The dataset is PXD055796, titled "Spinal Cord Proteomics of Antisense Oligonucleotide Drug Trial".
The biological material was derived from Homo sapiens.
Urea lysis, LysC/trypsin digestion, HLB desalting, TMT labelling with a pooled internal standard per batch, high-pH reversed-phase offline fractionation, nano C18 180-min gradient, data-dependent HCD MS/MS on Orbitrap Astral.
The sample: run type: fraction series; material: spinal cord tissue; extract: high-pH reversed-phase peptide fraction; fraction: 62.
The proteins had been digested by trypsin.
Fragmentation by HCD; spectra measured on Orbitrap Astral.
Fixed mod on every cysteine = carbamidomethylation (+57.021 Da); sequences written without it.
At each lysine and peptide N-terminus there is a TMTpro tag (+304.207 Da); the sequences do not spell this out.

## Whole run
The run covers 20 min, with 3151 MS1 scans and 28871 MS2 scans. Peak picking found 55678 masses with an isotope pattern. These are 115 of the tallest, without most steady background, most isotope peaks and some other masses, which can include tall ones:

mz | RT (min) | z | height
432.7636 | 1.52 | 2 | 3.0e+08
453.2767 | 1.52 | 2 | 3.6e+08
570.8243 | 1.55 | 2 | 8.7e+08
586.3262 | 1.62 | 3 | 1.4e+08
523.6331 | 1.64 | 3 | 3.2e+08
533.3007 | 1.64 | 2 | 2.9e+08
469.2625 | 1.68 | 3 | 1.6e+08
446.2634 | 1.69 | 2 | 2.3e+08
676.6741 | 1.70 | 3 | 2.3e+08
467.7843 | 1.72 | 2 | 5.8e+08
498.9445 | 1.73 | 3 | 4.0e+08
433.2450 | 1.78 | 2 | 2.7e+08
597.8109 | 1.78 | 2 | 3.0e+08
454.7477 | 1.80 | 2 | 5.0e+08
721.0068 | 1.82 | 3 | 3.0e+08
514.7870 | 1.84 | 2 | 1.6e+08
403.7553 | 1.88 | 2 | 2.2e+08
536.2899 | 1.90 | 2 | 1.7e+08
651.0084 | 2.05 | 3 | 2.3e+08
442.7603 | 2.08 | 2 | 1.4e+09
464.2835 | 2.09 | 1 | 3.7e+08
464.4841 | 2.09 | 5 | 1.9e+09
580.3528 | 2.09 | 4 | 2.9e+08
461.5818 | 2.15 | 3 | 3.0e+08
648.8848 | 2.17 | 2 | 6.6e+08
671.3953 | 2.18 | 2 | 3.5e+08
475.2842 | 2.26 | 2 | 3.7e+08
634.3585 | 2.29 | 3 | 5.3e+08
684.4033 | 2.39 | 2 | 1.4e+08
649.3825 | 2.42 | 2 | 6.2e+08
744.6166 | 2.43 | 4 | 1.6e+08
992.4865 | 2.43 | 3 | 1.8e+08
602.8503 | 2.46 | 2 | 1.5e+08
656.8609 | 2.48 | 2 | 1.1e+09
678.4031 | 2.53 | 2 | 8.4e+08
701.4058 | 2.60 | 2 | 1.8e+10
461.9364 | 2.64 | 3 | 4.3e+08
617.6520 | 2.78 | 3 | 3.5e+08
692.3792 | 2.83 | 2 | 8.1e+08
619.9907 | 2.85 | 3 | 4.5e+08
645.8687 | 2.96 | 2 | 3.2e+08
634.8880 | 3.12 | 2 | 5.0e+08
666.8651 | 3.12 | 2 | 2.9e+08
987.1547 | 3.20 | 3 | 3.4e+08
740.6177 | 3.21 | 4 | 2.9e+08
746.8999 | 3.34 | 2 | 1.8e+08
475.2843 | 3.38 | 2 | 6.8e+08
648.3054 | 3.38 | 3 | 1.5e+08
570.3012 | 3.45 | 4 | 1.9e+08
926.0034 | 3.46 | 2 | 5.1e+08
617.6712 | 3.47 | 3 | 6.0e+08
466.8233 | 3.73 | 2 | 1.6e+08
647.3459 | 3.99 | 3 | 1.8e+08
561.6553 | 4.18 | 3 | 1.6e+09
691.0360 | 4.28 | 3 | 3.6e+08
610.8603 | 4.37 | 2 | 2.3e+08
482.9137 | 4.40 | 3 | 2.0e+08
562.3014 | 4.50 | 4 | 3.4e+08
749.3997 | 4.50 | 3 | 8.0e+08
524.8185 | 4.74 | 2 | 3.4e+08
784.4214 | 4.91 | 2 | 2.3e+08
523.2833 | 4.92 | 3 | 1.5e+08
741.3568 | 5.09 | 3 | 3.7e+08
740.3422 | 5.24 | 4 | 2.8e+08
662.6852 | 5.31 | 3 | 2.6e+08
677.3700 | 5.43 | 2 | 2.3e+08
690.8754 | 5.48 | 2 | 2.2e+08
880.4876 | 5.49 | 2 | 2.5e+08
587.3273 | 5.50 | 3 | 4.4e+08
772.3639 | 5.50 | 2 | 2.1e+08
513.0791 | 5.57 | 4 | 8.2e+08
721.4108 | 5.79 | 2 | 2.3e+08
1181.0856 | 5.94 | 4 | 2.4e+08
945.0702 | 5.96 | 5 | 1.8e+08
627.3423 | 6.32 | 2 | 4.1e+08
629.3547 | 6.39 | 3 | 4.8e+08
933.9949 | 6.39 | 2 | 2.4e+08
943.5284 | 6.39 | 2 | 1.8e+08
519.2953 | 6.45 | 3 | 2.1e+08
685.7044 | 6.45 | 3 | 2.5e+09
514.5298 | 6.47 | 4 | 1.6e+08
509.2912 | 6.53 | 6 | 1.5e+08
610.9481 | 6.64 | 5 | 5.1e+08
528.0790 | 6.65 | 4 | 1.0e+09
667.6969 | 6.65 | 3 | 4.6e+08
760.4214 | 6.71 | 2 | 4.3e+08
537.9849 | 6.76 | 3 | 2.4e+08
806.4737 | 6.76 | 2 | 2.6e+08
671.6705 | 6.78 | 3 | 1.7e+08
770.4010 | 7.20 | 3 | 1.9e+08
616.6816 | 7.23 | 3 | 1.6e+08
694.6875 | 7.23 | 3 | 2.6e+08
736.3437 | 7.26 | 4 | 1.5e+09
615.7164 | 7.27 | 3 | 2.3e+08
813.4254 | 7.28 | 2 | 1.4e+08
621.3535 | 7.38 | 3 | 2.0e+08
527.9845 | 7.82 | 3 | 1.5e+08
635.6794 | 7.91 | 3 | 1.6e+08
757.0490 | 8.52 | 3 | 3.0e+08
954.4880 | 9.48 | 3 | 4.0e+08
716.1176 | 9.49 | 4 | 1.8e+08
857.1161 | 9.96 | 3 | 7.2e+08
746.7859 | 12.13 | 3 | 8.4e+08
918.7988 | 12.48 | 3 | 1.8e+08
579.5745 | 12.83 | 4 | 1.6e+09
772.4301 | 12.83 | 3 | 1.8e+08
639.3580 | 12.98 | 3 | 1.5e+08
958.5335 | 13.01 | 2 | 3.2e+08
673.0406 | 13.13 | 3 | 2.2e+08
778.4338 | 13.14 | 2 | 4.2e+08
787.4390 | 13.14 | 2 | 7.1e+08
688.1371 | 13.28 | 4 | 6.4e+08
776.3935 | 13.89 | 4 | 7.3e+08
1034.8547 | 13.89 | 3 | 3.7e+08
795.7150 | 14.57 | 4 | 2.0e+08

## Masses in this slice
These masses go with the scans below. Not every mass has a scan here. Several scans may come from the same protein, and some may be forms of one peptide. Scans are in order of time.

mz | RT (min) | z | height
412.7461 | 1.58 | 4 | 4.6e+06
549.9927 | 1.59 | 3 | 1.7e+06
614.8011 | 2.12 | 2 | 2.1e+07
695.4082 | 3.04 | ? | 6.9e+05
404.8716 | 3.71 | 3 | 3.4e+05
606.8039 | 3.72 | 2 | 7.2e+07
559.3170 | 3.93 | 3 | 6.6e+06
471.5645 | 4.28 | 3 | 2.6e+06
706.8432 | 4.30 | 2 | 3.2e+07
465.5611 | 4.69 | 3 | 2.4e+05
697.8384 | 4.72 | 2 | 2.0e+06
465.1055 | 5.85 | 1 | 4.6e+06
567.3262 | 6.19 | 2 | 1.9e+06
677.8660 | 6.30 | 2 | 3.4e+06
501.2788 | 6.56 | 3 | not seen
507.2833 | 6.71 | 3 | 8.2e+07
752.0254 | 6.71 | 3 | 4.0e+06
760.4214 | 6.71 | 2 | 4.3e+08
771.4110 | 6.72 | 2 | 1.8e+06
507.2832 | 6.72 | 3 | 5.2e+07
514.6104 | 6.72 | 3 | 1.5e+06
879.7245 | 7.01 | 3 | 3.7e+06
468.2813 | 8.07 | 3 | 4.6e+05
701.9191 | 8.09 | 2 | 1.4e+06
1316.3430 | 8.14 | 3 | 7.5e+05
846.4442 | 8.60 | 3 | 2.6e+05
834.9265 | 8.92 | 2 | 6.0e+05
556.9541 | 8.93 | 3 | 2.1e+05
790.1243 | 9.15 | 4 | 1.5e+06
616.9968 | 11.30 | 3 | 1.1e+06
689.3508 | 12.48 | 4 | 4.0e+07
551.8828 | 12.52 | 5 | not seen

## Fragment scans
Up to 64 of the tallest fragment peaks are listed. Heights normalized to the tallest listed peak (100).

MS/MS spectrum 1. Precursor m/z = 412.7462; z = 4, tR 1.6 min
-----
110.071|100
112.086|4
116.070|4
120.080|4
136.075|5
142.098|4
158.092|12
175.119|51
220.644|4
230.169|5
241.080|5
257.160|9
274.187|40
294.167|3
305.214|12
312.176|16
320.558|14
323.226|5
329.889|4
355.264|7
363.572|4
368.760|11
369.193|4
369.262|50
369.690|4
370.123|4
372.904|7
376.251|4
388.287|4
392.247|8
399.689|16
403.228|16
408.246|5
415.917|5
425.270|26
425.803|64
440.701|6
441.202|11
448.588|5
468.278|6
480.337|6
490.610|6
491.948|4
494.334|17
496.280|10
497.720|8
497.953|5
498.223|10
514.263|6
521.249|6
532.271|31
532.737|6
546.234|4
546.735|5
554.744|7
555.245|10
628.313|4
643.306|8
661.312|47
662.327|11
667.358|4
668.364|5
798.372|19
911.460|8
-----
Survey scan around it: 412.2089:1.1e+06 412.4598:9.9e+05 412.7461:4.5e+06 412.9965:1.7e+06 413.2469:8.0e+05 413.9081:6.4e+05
Labelled peaks:
* 110.071 = Imm-H
* 112.086 = Imm-R-NH3
* 158.092 = y1-NH3+
* 175.119 = y1+
* 257.160 = y2-NH3+
* 274.187 = y2+
* 305.214 = whole tag
* 329.889 = b3+++
* 369.262 = b1++
* 372.904 = b4+++
* 399.689 = y6++
* 403.228 = y3+
* 408.246 = precursor-H2O++++
* 415.917 = b5+++
* 425.803 = b2++
* 494.334 = b3++
* 514.263 = y4-H2O+
* 532.271 = y4+
* 643.306 = y5-H2O+
* 661.312 = y5+
* 798.372 = y6+
* 911.460 = y7+
Interpretation: KIHEEEVR
How sure: very strong

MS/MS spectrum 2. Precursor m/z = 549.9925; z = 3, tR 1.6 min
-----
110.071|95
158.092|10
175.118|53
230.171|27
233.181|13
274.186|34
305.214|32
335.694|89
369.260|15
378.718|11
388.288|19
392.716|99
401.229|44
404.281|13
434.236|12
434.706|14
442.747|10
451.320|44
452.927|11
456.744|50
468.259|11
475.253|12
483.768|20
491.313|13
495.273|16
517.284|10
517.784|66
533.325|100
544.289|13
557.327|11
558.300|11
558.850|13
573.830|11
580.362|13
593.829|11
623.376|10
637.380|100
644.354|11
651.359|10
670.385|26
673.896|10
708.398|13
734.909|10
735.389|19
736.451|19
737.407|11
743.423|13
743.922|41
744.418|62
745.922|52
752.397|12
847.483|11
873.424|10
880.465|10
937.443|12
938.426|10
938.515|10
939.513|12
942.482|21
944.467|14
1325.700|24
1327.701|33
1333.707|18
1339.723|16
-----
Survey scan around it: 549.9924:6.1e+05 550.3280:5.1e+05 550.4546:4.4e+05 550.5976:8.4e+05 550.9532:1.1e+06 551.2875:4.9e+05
Same neutral mass as scan 1, at another charge and at about the same time. Shared peaks include that scan's b1++, y1+ and y2+.
Labelled peaks:
* 110.071 = Imm-H
* 158.092 = y1-NH3+
* 175.118 = y1+
* 274.186 = y2+
* 305.214 = whole tag
* 369.260 = b1++
* 558.850 = b4++
* 623.376 = b5++
Interpretation: KIHEEEVR
How sure: strong

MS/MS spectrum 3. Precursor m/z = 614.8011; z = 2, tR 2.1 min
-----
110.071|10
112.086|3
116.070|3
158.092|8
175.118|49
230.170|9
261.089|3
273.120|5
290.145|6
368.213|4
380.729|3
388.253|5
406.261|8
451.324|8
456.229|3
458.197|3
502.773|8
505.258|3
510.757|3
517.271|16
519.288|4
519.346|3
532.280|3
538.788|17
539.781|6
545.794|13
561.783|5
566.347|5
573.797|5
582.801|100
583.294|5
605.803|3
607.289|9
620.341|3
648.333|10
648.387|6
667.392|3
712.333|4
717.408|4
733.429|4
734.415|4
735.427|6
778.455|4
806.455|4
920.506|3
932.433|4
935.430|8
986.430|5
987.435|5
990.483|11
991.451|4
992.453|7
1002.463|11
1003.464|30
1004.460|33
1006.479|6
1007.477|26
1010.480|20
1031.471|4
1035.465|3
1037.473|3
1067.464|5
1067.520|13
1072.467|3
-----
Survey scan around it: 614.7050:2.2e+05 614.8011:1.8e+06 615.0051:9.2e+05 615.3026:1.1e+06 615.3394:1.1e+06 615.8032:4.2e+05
Labelled peaks:
* 112.086 = Imm-R-NH3
* 158.092 = y1-NH3+
* 175.118 = y1+
* 273.120 = y2-NH3+
* 290.145 = y2+
* 517.271 = y4+
* 519.288 = b2-CH4SO+
* 582.801 = precursor-CH4SO++
* 583.294 = b2+
* 648.333 = b3-CH4SO+
* 712.333 = b3+
* 990.483 = b6-CH4SO+
Interpretation: M(+15.99)MELNDR
How sure: weak
Close rivals: MM(+15.99)ELNDR - weak

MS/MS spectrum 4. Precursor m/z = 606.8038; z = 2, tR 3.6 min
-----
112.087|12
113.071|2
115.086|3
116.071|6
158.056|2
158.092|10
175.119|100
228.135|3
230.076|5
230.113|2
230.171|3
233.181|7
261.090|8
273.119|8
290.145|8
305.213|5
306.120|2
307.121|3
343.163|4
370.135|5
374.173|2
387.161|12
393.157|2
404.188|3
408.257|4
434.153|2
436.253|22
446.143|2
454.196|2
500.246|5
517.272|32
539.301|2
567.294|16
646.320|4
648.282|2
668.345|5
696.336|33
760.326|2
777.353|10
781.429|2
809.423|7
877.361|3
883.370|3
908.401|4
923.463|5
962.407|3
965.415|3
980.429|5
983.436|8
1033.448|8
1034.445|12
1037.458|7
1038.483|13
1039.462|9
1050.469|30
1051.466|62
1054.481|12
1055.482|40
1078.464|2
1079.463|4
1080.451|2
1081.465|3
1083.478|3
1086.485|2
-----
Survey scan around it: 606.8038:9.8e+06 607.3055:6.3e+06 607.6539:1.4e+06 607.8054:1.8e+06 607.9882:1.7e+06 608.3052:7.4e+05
Labelled peaks:
* 112.087 = Imm-R-NH3
* 158.092 = y1-NH3+
* 175.119 = y1+
* 228.135 = internal LN
* 230.076 = internal ND
* 261.090 = internal ME
* 273.119 = y2-NH3+
* 290.145 = y2+
* 305.213 = whole tag
* 374.173 = internal MEL
* 387.161 = y3-NH3+
* 404.188 = y3+
* 408.257 = a1+
* 436.253 = b1+
* 500.246 = y4-NH3+
* 517.272 = y4+
* 539.301 = a2+
* 567.294 = b2+
* 668.345 = a3+
* 696.336 = b3+
* 760.326 = y6-NH3+
* 777.353 = y6+
* 781.429 = a4+
* 809.423 = b4+
* 923.463 = b5+
* 1038.483 = b6+
Interpretation: MMELNDR
How sure: very strong

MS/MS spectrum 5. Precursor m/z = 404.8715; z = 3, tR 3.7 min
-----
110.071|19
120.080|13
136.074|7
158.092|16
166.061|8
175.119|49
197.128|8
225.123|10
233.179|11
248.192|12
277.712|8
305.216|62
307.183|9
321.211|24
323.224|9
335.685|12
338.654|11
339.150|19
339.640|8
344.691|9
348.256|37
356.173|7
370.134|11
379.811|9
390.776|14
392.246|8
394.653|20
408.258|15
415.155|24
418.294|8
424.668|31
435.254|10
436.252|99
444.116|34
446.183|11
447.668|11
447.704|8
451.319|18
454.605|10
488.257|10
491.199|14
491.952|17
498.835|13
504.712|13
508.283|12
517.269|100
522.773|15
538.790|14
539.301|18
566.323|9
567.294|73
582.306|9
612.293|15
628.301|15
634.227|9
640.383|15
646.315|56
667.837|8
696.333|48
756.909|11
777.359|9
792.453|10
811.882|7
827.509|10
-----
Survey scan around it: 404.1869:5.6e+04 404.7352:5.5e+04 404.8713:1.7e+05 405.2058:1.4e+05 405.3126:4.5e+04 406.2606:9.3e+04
Same neutral mass as scan 4, in a different charge state and at about the same time. Recurring here: that scan's b1+, b2+, b3+, y1+, y4+ and y6+.
Labelled peaks:
* 158.092 = y1-NH3+
* 175.119 = y1+
* 305.216 = whole tag
* 408.258 = a1+
* 436.252 = b1+
* 517.269 = y4+
* 539.301 = a2+
* 567.294 = b2+
* 628.301 = y5-H2O+
* 646.315 = y5+
* 696.333 = b3+
* 777.359 = y6+
Interpretation: MMELNDR
How sure: strong

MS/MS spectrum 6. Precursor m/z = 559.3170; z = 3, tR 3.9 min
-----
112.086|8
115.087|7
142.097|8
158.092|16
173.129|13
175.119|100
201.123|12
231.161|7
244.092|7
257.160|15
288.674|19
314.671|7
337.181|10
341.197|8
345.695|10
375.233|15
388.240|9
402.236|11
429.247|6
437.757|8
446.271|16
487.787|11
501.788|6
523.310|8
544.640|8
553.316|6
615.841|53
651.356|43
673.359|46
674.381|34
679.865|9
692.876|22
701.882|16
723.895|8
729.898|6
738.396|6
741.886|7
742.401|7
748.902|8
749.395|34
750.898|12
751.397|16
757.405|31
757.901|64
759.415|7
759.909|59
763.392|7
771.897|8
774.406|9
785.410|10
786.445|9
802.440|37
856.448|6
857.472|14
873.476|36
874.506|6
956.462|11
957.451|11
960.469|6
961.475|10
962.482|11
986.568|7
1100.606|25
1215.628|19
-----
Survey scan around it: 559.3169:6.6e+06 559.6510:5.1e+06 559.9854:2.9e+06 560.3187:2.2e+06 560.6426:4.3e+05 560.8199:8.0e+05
Labelled peaks:
* 112.086 = Imm-R-NH3
* 158.092 = y1-NH3+
* 173.129 = internal TV-CO
* 175.119 = y1+
* 201.123 = internal TV
* 231.161 = b1++
* 244.092 = internal QD
* 257.160 = y2-NH3+
* 288.674 = b2++
* 337.181 = b3-NH3++
* 345.695 = b3++
* 375.233 = y3+
* 402.236 = b4++
* 429.247 = y4-NH3+
* 437.757 = b5++
* 446.271 = y4+
* 501.788 = b6++
* 553.316 = precursor-H2O+++
* 615.841 = b8++
* 651.356 = b9++
* 673.359 = b3-NH3+
* 674.381 = y6+
* 692.876 = b10-H2O++
* 701.882 = b10++
* 785.410 = y7-NH3+
* 786.445 = b4-NH3+
* 802.440 = y7+
* 856.448 = y8-NH3+
* 857.472 = b5-NH3+
* 873.476 = y8+
* 874.506 = b5+
* 986.568 = y9+
* 1100.606 = y10+
* 1215.628 = y11+
Interpretation: RDNLAQDLATVR
How sure: very strong

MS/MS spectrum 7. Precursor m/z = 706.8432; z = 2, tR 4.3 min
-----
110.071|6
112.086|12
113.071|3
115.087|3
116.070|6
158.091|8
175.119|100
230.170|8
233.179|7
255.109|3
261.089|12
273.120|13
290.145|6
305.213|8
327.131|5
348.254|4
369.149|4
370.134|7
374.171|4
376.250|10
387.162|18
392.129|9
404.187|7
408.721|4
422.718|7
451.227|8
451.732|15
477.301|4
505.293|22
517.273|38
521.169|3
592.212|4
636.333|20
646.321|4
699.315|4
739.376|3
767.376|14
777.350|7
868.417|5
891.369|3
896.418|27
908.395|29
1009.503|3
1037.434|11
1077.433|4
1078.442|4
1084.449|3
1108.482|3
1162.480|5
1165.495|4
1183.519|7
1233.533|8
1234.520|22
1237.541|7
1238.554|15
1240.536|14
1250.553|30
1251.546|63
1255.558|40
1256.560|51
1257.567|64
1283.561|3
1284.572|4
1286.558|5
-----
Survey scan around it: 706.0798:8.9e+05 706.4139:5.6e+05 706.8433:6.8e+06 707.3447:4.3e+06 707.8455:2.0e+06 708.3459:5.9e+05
Compared with scan 4, this peptide measures about 200.08 Da heavier. Shared peaks include scan 4's y1+, y2+, y3+, y4+ and y6+. Shifted by that mass: scan 4's b1+ to 636.333 (b3+ here), b2+ to 767.376 (b4+ here), b3+ to 896.418 (b5+ here), b4+ to 1009.503 (b6+ here).
Labelled peaks:
* 112.086 = Imm-R-NH3
* 158.091 = y1-NH3+
* 175.119 = y1+
* 261.089 = internal EM
* 273.120 = y2-NH3+
* 290.145 = y2+
* 305.213 = whole tag
* 348.254 = a1+
* 374.171 = internal MEL
* 376.250 = b1+
* 387.162 = y3-NH3+
* 392.129 = internal EMM
* 404.187 = y3+
* 477.301 = a2+
* 505.293 = b2+
* 517.273 = y4+
* 521.169 = internal EMME
* 636.333 = b3+
* 646.321 = y5+
* 739.376 = a4+
* 767.376 = b4+
* 777.350 = y6+
* 868.417 = a5+
* 891.369 = y7-NH3+
* 896.418 = b5+
* 908.395 = y7+
* 1009.503 = b6+
* 1037.434 = y8+
Interpretation: AEMMELNDR
How sure: very strong

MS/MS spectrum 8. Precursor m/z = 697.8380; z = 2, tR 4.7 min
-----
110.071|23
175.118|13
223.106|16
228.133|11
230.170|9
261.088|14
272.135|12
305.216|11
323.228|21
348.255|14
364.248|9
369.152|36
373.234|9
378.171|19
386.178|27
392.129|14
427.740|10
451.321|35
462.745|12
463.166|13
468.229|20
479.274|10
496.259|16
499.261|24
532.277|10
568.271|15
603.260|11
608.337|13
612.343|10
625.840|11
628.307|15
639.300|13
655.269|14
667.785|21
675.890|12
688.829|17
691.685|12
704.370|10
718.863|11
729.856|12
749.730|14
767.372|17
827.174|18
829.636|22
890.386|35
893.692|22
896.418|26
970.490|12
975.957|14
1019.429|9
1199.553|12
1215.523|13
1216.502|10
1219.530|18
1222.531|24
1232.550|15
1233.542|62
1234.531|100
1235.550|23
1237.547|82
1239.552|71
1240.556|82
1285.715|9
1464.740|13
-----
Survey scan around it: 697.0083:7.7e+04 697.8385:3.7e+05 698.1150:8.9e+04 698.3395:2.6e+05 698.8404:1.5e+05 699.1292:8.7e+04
Against scan 7, this peptide measures about 18.01 Da lighter. Shared peaks include that scan's b4+, b5+ and y1+. Moved by the same mass: that scan's y2+ to 272.135, y3+ to 386.178, y4+ to 499.261, y5+ to 628.307, y7+ to 890.386.
Labelled peaks:
* 175.118 = y1+
* 272.135 = y2+
* 305.216 = whole tag
* 348.255 = a1+
* 369.152 = y3-NH3+
* 386.178 = y3+
* 499.261 = y4+
* 608.337 = a3+
* 628.307 = y5+
* 688.829 = precursor-H2O++
* 767.372 = b4+
* 890.386 = y7+
* 896.418 = b5+
* 1019.429 = y8+
Interpretation: AEMMELND(-18.01)R
How sure: strong

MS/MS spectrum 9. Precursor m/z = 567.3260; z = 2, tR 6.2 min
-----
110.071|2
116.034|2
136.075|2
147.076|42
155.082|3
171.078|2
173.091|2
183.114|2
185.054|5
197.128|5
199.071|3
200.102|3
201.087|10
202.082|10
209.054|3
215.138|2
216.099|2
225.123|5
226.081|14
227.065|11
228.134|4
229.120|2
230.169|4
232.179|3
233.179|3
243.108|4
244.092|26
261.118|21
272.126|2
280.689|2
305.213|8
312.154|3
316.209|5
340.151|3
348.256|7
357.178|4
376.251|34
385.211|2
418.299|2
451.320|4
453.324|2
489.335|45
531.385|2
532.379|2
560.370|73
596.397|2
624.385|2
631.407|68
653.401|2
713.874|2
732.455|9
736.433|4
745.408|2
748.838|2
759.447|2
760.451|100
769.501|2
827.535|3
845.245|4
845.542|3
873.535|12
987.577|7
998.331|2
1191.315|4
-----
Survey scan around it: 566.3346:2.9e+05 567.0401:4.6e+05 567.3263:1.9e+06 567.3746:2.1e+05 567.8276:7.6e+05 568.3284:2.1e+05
Labelled peaks:
* 147.076 = y1+
* 173.091 = internal AE-CO
* 201.087 = internal AE
* 228.134 = internal LN
* 243.108 = y2-H2O+
* 244.092 = y2-NH3+
* 261.118 = y2+
* 272.126 = internal AAE
* 305.213 = whole tag
* 348.256 = a1+
* 357.178 = y3-NH3+
* 376.251 = b1+
* 489.335 = b2+
* 532.379 = a3+
* 560.370 = b3+
* 631.407 = b4+
* 732.455 = a5+
* 760.451 = b5+
* 845.542 = a6+
* 873.535 = b6+
* 987.577 = b7+
Interpretation: ALAAELNQ
How sure: very strong

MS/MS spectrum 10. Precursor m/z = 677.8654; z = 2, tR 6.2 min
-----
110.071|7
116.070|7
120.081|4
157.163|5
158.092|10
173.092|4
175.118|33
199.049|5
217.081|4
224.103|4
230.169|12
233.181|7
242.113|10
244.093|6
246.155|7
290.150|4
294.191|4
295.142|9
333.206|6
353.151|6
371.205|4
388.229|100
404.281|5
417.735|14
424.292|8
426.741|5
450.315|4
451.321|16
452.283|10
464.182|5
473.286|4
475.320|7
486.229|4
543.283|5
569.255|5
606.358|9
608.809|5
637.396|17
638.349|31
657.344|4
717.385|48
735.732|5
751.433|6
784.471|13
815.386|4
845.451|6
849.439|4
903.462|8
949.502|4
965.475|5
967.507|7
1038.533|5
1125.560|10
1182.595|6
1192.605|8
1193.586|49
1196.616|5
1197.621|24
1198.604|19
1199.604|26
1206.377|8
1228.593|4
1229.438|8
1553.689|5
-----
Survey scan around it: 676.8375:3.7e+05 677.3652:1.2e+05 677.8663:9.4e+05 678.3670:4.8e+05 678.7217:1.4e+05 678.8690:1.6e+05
Labelled peaks:
* 120.081 = Imm-F
* 158.092 = y1-NH3+
* 175.118 = y1+
* 217.081 = internal TD
* 246.155 = y2+
* 371.205 = y4-NH3+
* 388.229 = y4+
* 424.292 = a1+
* 452.283 = b1+
* 486.229 = y5-NH3+
* 638.349 = b3+
* 717.385 = y7+
* 751.433 = b4+
* 815.386 = y8-NH3+
* 903.462 = y9+
* 949.502 = b6-H2O+
* 967.507 = b6+
* 1038.533 = b7+
Interpretation: FADLTDAAAR
How sure: very strong

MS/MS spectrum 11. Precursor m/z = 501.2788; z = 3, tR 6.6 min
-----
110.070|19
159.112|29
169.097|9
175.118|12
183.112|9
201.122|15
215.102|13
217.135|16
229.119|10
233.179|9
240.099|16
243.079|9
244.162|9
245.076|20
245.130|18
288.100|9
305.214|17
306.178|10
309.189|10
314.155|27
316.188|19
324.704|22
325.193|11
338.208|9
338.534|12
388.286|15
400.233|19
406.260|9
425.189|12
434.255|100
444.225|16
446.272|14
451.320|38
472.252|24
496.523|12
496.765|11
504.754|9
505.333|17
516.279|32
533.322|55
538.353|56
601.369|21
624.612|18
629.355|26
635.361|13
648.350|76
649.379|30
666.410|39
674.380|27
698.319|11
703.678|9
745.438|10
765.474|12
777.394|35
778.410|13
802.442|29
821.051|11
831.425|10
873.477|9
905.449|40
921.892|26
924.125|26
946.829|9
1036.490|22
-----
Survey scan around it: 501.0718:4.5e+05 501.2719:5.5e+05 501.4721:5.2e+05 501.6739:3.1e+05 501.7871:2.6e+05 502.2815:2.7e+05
Labelled peaks:
* 175.118 = y1+
* 305.214 = whole tag
* 446.272 = y4+
* 516.279 = b2+
* 601.369 = a3+
* 629.355 = b3+
* 674.380 = y6+
* 802.442 = y7+
* 873.477 = y8+
Interpretation: D(-18.01)NLAQDLATVR
How sure: weak

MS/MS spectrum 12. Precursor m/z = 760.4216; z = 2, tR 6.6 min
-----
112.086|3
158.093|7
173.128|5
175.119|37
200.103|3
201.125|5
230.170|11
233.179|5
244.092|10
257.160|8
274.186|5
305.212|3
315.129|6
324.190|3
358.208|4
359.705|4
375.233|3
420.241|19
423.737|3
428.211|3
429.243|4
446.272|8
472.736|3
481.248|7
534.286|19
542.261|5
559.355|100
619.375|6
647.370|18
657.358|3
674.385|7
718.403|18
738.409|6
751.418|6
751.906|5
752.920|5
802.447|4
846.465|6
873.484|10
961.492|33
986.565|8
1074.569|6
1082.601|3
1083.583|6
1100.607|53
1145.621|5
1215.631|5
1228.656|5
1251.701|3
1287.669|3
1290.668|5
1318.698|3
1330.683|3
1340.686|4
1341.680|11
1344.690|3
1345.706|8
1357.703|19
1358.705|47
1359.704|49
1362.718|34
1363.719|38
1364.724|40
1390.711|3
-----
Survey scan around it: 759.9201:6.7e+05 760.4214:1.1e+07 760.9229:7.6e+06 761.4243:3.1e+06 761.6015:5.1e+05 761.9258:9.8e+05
Compared with scan 6, the neutral mass is about 156.10 Da lighter. The peaks in common include that scan's y1+, y3+, y4+, y6+, y7+, y8+, y9+ and y10+. Shifted by that mass: scan 6's b5+ to 718.403 (b4+ here).
Labelled peaks:
* 112.086 = Imm-R-NH3
* 158.093 = y1-NH3+
* 173.128 = internal TV-CO
* 175.119 = y1+
* 200.103 = internal AQ
* 201.125 = internal TV
* 244.092 = internal QD
* 257.160 = y2-NH3+
* 274.186 = y2+
* 305.212 = whole tag
* 315.129 = internal AQD
* 358.208 = y3-NH3+
* 375.233 = y3+
* 420.241 = b1+
* 428.211 = internal LAQD
* 429.243 = y4-NH3+
* 446.272 = y4+
* 534.286 = b2+
* 559.355 = y5+
* 619.375 = a3+
* 647.370 = b3+
* 657.358 = y6-NH3+
* 674.385 = y6+
* 718.403 = b4+
* 751.418 = precursor-H2O++
* 751.906 = precursor-NH3++
* 802.447 = y7+
* 846.465 = b5+
* 873.484 = y8+
* 961.492 = b6+
* 986.565 = y9+
* 1074.569 = b7+
* 1082.601 = y10-H2O+
* 1083.583 = y10-NH3+
* 1100.607 = y10+
* 1145.621 = b8+
* 1228.656 = b9-H2O+
Interpretation: DNLAQDLATVR
How sure: very strong

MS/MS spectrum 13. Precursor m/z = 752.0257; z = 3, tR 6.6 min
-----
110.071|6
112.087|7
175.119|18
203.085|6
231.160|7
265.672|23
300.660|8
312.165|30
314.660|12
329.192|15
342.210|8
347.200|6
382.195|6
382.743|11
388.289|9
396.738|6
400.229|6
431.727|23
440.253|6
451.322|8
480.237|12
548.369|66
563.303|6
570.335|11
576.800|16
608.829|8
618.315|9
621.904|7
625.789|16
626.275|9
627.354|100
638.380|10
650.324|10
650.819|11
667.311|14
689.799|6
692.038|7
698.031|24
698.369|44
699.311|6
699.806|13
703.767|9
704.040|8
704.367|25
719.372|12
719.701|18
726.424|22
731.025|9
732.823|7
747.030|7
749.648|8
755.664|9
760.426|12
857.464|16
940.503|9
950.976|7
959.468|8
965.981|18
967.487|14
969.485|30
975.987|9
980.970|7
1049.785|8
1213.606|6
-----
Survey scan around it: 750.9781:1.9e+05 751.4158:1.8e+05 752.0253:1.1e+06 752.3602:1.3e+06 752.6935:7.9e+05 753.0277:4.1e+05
Labelled peaks:
* 112.087 = Imm-R-NH3
* 175.119 = y1+
* 231.160 = b1++
* 265.672 = b2-H3PO4++
* 312.165 = y3-NH3+
* 314.660 = b2++
* 329.192 = y3+
* 347.200 = b3-H3PO4++
* 396.738 = b4-H3PO4++
* 400.229 = y4+
* 440.253 = b5-H3PO4++
* 480.237 = b5-H2O++
* 570.335 = y6+
* 576.800 = b8-H3PO4++
* 625.789 = b8++
* 627.354 = y7+
* 650.324 = b9-H3PO4++
* 699.311 = b9++
* 719.372 = precursor-H3PO4+++
* 719.701 = precursor-H3PO4+++ iso1
* 726.424 = y8+
* 857.464 = y9+
* 940.503 = y10-CH4SO+
* 959.468 = b5-H2O+
Interpretation: RS(+79.97)YVSSGEM(+15.99)MVGGLAPGR
How sure: very strong

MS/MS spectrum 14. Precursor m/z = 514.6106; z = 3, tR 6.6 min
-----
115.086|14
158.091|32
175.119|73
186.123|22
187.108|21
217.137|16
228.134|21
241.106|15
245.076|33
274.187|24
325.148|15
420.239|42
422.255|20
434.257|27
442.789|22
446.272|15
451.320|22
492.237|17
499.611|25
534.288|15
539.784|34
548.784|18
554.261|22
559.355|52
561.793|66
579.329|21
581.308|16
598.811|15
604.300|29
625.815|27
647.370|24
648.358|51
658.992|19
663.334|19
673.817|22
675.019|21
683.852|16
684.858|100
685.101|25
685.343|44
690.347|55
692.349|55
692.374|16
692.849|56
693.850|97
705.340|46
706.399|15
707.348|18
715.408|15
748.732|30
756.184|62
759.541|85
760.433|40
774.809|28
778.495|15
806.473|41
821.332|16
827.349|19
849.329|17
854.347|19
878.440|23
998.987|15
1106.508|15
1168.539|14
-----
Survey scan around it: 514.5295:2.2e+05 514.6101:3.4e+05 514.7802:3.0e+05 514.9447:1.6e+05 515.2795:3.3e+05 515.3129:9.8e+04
Compared with scan 12, the neutral mass is about 21.98 Da heavier. Recurring here: that scan's b1+, b2+, b3+, y1+, y2+, y4+ and y5+.
Labelled peaks:
* 158.091 = y1-NH3+
* 175.119 = y1+
* 274.187 = y2+
* 420.239 = b1+
* 446.272 = y4+
* 534.288 = b2+
* 559.355 = y5+
* 561.793 = y10++
* 647.370 = b3+
* 878.440 = y8-NH3+
Interpretation: DNLAQDLATVR with a sodium ion in place of a proton (+21.982 Da); the site is not settled
How sure: strong

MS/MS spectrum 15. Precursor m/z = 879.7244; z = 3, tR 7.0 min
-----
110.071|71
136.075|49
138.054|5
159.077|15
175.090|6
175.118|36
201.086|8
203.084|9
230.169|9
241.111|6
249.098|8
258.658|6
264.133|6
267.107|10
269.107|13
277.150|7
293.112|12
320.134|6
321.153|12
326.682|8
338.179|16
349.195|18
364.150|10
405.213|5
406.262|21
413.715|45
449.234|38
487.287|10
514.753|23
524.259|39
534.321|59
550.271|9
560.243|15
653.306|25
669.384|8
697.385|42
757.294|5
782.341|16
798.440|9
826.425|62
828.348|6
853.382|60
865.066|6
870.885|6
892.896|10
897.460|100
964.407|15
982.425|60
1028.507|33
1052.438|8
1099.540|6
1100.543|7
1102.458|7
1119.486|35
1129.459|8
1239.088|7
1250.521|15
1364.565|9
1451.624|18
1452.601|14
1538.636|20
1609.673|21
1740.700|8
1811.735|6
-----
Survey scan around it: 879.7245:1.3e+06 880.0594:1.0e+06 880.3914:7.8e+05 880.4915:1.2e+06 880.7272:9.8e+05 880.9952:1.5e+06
Labelled peaks:
* 110.071 = Imm-H
* 136.075 = Imm-Y
* 159.077 = internal AS
* 175.090 = internal AM-CO
* 175.118 = y1+
* 201.086 = internal EA
* 203.084 = internal AM
* 241.111 = internal MH-CO
* 249.098 = internal HE-H2O
* 267.107 = internal HE
* 269.107 = internal MH
* 293.112 = internal YE
* 321.153 = y2-NH3+
* 338.179 = y2+
* 364.150 = internal YEA
* 406.262 = b1+
* 524.259 = y3+
* 534.321 = b2+
* 560.243 = y8++
* 653.306 = y4+
* 669.384 = a3+
* 697.385 = b3+
* 782.341 = y5+
* 826.425 = b4+
* 853.382 = y6+
* 892.896 = b13++
* 897.460 = b5+
* 964.407 = y7-H2O+
* 982.425 = y7+
* 1028.507 = b6+
* 1052.438 = y17++
* 1099.540 = b7+
* 1100.543 = b7+ iso1
* 1102.458 = y8-NH3+
* 1119.486 = y8+
* 1250.521 = y9+
* 1364.565 = y10+
* 1451.624 = y11+
* 1538.636 = y12+
* 1609.673 = y13+
* 1740.700 = y14+
* 1811.735 = y15+
Interpretation: TQYEAMASSNMHEAEEWYR
How sure: very strong

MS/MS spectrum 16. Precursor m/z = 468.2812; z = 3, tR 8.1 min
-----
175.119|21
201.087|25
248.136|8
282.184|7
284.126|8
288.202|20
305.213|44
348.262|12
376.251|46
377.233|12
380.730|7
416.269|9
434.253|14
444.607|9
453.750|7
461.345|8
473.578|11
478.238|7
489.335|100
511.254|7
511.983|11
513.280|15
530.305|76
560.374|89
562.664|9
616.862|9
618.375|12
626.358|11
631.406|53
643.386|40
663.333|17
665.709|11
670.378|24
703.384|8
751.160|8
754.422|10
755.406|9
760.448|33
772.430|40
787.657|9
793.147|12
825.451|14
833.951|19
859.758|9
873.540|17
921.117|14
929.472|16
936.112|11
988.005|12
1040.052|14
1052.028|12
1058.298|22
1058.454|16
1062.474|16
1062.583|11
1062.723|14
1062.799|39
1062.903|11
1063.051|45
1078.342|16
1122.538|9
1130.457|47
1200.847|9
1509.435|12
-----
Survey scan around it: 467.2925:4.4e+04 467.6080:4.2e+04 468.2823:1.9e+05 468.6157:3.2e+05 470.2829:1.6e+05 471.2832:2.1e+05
Compared with scan 9, this peptide measures about 269.18 Da heavier. Recurring here: scan 9's b1+, b2+, b3+, b4+, b5+ and b6+. Shifted by that mass: scan 9's y2+ to 530.305 (y4+ here).
Labelled peaks:
* 175.119 = y1+
* 201.087 = internal AE
* 288.202 = y2+
* 305.213 = whole tag
* 348.262 = a1+
* 376.251 = b1+
* 461.345 = a2+
* 489.335 = b2+
* 513.280 = y4-NH3+
* 530.305 = y4+
* 560.374 = b3+
* 626.358 = y5-NH3+
* 631.406 = b4+
* 643.386 = y5+
* 754.422 = y6-H2O+
* 755.406 = y6-NH3+
* 760.448 = b5+
* 772.430 = y6+
* 825.451 = y7-H2O+
* 873.540 = b6+
Interpretation: ALAAELNQLR
How sure: very strong

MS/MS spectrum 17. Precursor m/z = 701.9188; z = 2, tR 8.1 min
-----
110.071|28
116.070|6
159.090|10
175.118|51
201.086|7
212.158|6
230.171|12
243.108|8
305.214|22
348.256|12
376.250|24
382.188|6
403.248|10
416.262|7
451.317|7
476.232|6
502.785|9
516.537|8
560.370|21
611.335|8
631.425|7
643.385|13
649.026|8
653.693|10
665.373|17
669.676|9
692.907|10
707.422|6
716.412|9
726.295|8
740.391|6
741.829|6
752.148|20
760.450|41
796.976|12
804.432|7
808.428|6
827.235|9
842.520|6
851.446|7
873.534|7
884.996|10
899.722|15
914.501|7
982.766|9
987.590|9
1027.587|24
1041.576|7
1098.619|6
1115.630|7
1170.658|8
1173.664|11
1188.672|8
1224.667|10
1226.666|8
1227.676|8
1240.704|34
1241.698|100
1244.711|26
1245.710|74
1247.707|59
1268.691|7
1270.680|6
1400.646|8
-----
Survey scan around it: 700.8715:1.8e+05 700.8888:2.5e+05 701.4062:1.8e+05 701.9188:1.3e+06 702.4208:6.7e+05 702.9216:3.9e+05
The same neutral mass as scan 16, at another charge and at about the same time. Recurring here: that scan's b1+, b3+, b5+, b6+, y1+ and y5+.
Labelled peaks:
* 175.118 = y1+
* 305.214 = whole tag
* 348.256 = a1+
* 376.250 = b1+
* 416.262 = y3+
* 560.370 = b3+
* 643.385 = y5+
* 692.907 = precursor-H2O++
* 760.450 = b5+
* 873.534 = b6+
* 914.501 = y8+
* 1027.587 = y9+
* 1098.619 = b8-NH3+
* 1115.630 = b8+
Interpretation: ALAAELNQLR
How sure: very strong

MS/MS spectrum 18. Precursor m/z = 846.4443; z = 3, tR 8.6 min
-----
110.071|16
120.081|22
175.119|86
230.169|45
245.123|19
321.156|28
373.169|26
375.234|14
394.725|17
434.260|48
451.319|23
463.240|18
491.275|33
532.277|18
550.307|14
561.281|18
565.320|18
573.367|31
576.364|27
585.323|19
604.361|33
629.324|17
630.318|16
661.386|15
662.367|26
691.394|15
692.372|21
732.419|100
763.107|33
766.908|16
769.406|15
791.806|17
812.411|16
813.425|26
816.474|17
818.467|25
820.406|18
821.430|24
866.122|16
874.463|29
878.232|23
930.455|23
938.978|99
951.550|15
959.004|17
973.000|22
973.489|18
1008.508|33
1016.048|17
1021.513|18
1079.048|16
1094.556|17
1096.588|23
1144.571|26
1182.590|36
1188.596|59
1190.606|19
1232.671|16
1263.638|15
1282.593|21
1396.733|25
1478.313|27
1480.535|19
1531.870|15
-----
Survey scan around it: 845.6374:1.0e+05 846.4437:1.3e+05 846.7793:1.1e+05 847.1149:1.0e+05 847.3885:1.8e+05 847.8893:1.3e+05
Labelled peaks:
* 175.119 = y1+
* 321.156 = y2-NH3+
* 661.386 = b3+
* 766.908 = y13++
* 821.430 = y7+
* 874.463 = y15++
* 930.455 = y16-NH3++
* 938.978 = y16++
* 973.000 = b14++
* 1021.513 = y9+
* 1263.638 = y11+
Interpretation: LQDETNLRLEAENNLAAYR
How sure: strong

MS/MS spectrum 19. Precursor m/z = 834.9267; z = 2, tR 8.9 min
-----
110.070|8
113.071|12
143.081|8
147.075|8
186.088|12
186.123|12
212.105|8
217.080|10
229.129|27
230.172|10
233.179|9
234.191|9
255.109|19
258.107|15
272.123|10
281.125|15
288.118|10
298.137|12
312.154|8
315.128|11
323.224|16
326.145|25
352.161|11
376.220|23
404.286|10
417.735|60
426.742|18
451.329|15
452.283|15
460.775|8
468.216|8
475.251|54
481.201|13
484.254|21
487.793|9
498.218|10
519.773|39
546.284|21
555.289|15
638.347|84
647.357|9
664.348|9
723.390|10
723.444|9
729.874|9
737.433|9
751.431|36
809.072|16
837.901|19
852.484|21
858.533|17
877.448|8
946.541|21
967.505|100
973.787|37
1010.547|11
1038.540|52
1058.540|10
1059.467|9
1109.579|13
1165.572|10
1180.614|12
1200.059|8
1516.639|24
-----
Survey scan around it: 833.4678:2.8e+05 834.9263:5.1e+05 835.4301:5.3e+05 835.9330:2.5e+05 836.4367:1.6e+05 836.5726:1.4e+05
Against scan 10, this peptide measures about 314.12 Da heavier. Shared peaks include that scan's b1+, b3+, b4+, b6+ and b7+.
Labelled peaks:
* 258.107 = internal DAA
* 288.118 = internal TDA
* 315.128 = y3-H2O+
* 452.283 = b1+
* 638.347 = b3+
* 751.431 = b4+
* 852.484 = b5+
* 967.505 = b6+
* 1010.547 = a7+
* 1038.540 = b7+
* 1109.579 = b8+
* 1180.614 = b9+
Interpretation: FADLTDAAARNAE
How sure: very strong

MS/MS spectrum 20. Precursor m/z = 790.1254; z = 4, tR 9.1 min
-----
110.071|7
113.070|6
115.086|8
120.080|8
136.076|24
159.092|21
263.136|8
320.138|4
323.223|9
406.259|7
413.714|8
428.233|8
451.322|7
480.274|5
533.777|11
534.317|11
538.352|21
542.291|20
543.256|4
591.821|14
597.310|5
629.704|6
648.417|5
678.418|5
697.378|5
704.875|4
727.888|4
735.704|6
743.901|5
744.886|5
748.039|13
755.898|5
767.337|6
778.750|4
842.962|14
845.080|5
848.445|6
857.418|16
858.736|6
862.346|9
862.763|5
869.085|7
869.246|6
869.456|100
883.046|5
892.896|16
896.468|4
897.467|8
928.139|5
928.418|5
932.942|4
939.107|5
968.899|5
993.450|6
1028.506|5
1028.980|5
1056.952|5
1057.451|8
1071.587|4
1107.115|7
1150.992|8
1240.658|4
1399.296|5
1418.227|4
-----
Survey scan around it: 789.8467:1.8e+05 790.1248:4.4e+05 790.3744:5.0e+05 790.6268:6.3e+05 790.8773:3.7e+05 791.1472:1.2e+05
Labelled peaks:
* 110.071 = Imm-H
* 136.076 = Imm-Y
* 159.092 = Imm-W
* 406.259 = b1+
* 451.322 = y1+
* 534.317 = b2+
* 538.352 = y2+
* 697.378 = b3+
* 892.896 = b13++
* 897.467 = b5+
* 928.418 = b14++
* 1028.506 = b6+
* 1057.451 = b16++
Interpretation: TQYEAMASSNMHEAEEWYRSK isolated at M+1
How sure: moderate
Close rivals: TQYEAMASSN(+0.98)MHEAEEWYRSK - very weak

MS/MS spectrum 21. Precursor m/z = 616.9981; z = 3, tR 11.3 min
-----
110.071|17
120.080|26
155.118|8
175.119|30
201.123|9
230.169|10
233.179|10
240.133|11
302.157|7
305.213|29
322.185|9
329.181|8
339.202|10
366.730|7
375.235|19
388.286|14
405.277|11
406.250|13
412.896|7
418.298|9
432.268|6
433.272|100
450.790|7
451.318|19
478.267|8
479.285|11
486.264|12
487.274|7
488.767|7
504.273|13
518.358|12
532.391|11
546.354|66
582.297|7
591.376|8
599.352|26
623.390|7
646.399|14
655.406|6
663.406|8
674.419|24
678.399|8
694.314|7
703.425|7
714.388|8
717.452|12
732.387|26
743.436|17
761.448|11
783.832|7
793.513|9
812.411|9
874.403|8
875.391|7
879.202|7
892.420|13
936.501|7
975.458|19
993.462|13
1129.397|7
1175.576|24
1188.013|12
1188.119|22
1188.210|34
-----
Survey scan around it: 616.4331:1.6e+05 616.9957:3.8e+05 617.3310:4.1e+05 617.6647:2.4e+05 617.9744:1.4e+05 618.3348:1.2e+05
Labelled peaks:
* 175.119 = y1+
* 201.123 = internal SL
* 305.213 = whole tag
* 329.181 = internal LQS
* 375.235 = y3+
* 405.277 = a1+
* 433.272 = b1+
* 486.264 = y4-H2O+
* 504.273 = y4+
* 518.358 = a2+
* 546.354 = b2+
* 599.352 = y5-H2O+
* 674.419 = b3+
* 732.387 = y6+
* 743.436 = b4-H2O+
* 761.448 = b4+
* 874.403 = y7-H2O+
* 875.391 = y7-NH3+
* 892.420 = y7+
* 975.458 = y8+
* 1175.576 = y10+
Interpretation: QLQSLT(-18.01)CDLESLR
How sure: moderate
Close rivals: QLQS(-18.01)LTCDLESLR - very weak

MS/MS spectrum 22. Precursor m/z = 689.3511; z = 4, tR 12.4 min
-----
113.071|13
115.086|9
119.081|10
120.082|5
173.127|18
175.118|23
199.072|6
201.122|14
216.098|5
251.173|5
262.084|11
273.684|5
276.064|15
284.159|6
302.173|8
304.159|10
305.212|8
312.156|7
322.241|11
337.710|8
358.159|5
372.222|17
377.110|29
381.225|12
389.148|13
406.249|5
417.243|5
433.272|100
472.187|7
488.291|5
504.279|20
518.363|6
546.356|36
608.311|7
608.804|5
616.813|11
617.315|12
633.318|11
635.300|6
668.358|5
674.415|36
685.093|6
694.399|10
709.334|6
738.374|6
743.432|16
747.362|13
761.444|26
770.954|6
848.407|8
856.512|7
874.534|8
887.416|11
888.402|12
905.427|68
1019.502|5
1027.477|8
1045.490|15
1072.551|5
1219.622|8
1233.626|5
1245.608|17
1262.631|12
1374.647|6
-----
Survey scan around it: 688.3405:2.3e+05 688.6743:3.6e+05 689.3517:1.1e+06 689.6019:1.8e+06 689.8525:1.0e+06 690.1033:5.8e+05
Labelled peaks:
* 173.127 = internal SL-CO
* 175.118 = y1+
* 201.122 = internal SL
* 216.098 = internal QS
* 262.084 = internal TC
* 276.064 = internal CD
* 284.159 = internal SLT-H2O
* 302.173 = internal SLT
* 304.159 = y2+
* 305.212 = whole tag
* 358.159 = internal DLE
* 377.110 = internal TCD
* 389.148 = internal CDL
* 417.243 = y3+
* 433.272 = b1+
* 504.279 = y4+
* 518.363 = a2+
* 546.356 = b2+
* 633.318 = y5+
* 674.415 = b3+
* 685.093 = precursor-NH3++++
* 743.432 = b4-H2O+
* 761.444 = b4+
* 856.512 = b5-H2O+
* 874.534 = b5+
* 888.402 = y8-H2O+
* 1045.490 = y9-NH3+
* 1245.608 = y11-NH3+
* 1262.631 = y11+
* 1374.647 = y12-NH3+
Interpretation: QLQSLTCDLESLRGTN(+0.98)ESLER
How sure: moderate
Close rivals: QLQSLTCDLESLRGTNESLER isolated at M+1 - very weak

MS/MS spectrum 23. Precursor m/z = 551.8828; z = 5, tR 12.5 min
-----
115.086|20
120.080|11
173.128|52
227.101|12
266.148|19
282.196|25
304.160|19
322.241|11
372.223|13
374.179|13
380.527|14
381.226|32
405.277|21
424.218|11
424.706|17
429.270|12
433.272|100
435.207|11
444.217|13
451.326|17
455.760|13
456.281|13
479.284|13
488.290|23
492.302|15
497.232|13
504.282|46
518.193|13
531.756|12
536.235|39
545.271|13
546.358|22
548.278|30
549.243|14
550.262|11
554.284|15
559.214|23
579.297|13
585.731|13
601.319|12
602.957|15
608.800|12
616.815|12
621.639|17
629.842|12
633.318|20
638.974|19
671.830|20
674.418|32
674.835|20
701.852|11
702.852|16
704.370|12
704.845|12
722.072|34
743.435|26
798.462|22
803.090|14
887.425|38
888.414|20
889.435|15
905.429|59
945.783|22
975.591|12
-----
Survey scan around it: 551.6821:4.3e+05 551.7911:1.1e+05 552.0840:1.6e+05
Labelled peaks:
* 304.160 = y2+
* 405.277 = a1+
* 433.272 = b1+
* 504.282 = y4+
* 518.193 = internal CDLE
* 531.756 = y9++
* 546.358 = b2+
* 548.278 = precursor-NH3^5
* 579.297 = y10-H2O++
* 633.318 = y5+
* 674.418 = b3+
* 743.435 = b4-H2O+
* 888.414 = y8-H2O+
* 975.591 = b6+
Interpretation: QLQSLTCDLESLRGTN(+0.98)ESLER isolated at M+1
How sure: moderate
Close rivals: QLQSLTCDLESLRGTNESLER isolated at M+2 - very weak

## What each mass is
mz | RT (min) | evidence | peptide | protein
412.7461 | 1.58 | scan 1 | KIHEEEVR | GFAP
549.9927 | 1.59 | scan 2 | KIHEEEVR | GFAP
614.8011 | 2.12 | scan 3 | M(+15.99)MELNDR (site uncertain) | GFAP
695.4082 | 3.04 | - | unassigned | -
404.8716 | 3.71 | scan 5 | MMELNDR | GFAP
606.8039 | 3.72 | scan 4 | MMELNDR | GFAP
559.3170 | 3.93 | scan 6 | RDNLAQDLATVR | GFAP
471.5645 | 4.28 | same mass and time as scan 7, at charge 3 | AEMMELNDR | GFAP
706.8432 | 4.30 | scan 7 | AEMMELNDR | GFAP
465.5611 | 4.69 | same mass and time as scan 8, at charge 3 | AEMMELND(-18.01)R | GFAP
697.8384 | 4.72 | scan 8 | AEMMELND(-18.01)R | GFAP
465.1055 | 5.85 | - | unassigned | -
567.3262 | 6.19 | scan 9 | ALAAELNQ | GFAP
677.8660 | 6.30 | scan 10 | FADLTDAAAR | GFAP
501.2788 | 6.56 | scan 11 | D(-18.01)NLAQDLATVR (only a guess) | GFAP, if the peptide is right
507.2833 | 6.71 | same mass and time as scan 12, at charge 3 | DNLAQDLATVR | GFAP
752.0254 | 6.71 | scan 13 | RS(+79.97)YVSSGEM(+15.99)MVGGLAPGR | GFAP
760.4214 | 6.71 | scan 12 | DNLAQDLATVR | GFAP
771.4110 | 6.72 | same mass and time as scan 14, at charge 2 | DNLAQDLATVR + a sodium ion in place of a proton (+21.982 Da) (site open) | GFAP
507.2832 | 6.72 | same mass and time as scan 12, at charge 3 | DNLAQDLATVR | GFAP
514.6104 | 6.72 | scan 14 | DNLAQDLATVR with a sodium ion in place of a proton (+21.982 Da) (unlocalised) | GFAP
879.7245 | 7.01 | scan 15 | TQYEAMASSNMHEAEEWYR | GFAP
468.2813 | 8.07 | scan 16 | ALAAELNQLR | GFAP
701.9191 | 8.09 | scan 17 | ALAAELNQLR | GFAP
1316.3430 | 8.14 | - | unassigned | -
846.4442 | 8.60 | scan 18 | LQDETNLRLEAENNLAAYR | GFAP
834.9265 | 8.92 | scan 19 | FADLTDAAARNAE | GFAP
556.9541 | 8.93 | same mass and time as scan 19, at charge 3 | FADLTDAAARNAE | GFAP
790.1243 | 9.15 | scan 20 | TQYEAMASSNMHEAEEWYRSK isolated at M+1 (uncertain) | GFAP
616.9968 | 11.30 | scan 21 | QLQSLT(-18.01)CDLESLR (site uncertain) | GFAP
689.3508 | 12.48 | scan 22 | QLQSLTCDLESLRGTN(+0.98)ESLER (uncertain) | GFAP
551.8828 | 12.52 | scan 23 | QLQSLTCDLESLRGTN(+0.98)ESLER isolated at M+1 (uncertain) | GFAP

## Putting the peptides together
- Scans 1, 2, 3, 4, 5, 6, 7, 8, 9, 10, 12, 13, 14, 15, 16, 17, 18, 19, 20, 21, 22 and 23: 15 peptides of Glial fibrillary acidic protein (GFAP, P14136). These scans cover residues 12-29, 71-79, 96-105, 141-152, 155-173, 202-209, 240-273 and 288-308 of its 432 residues. Scan 11 may belong here too.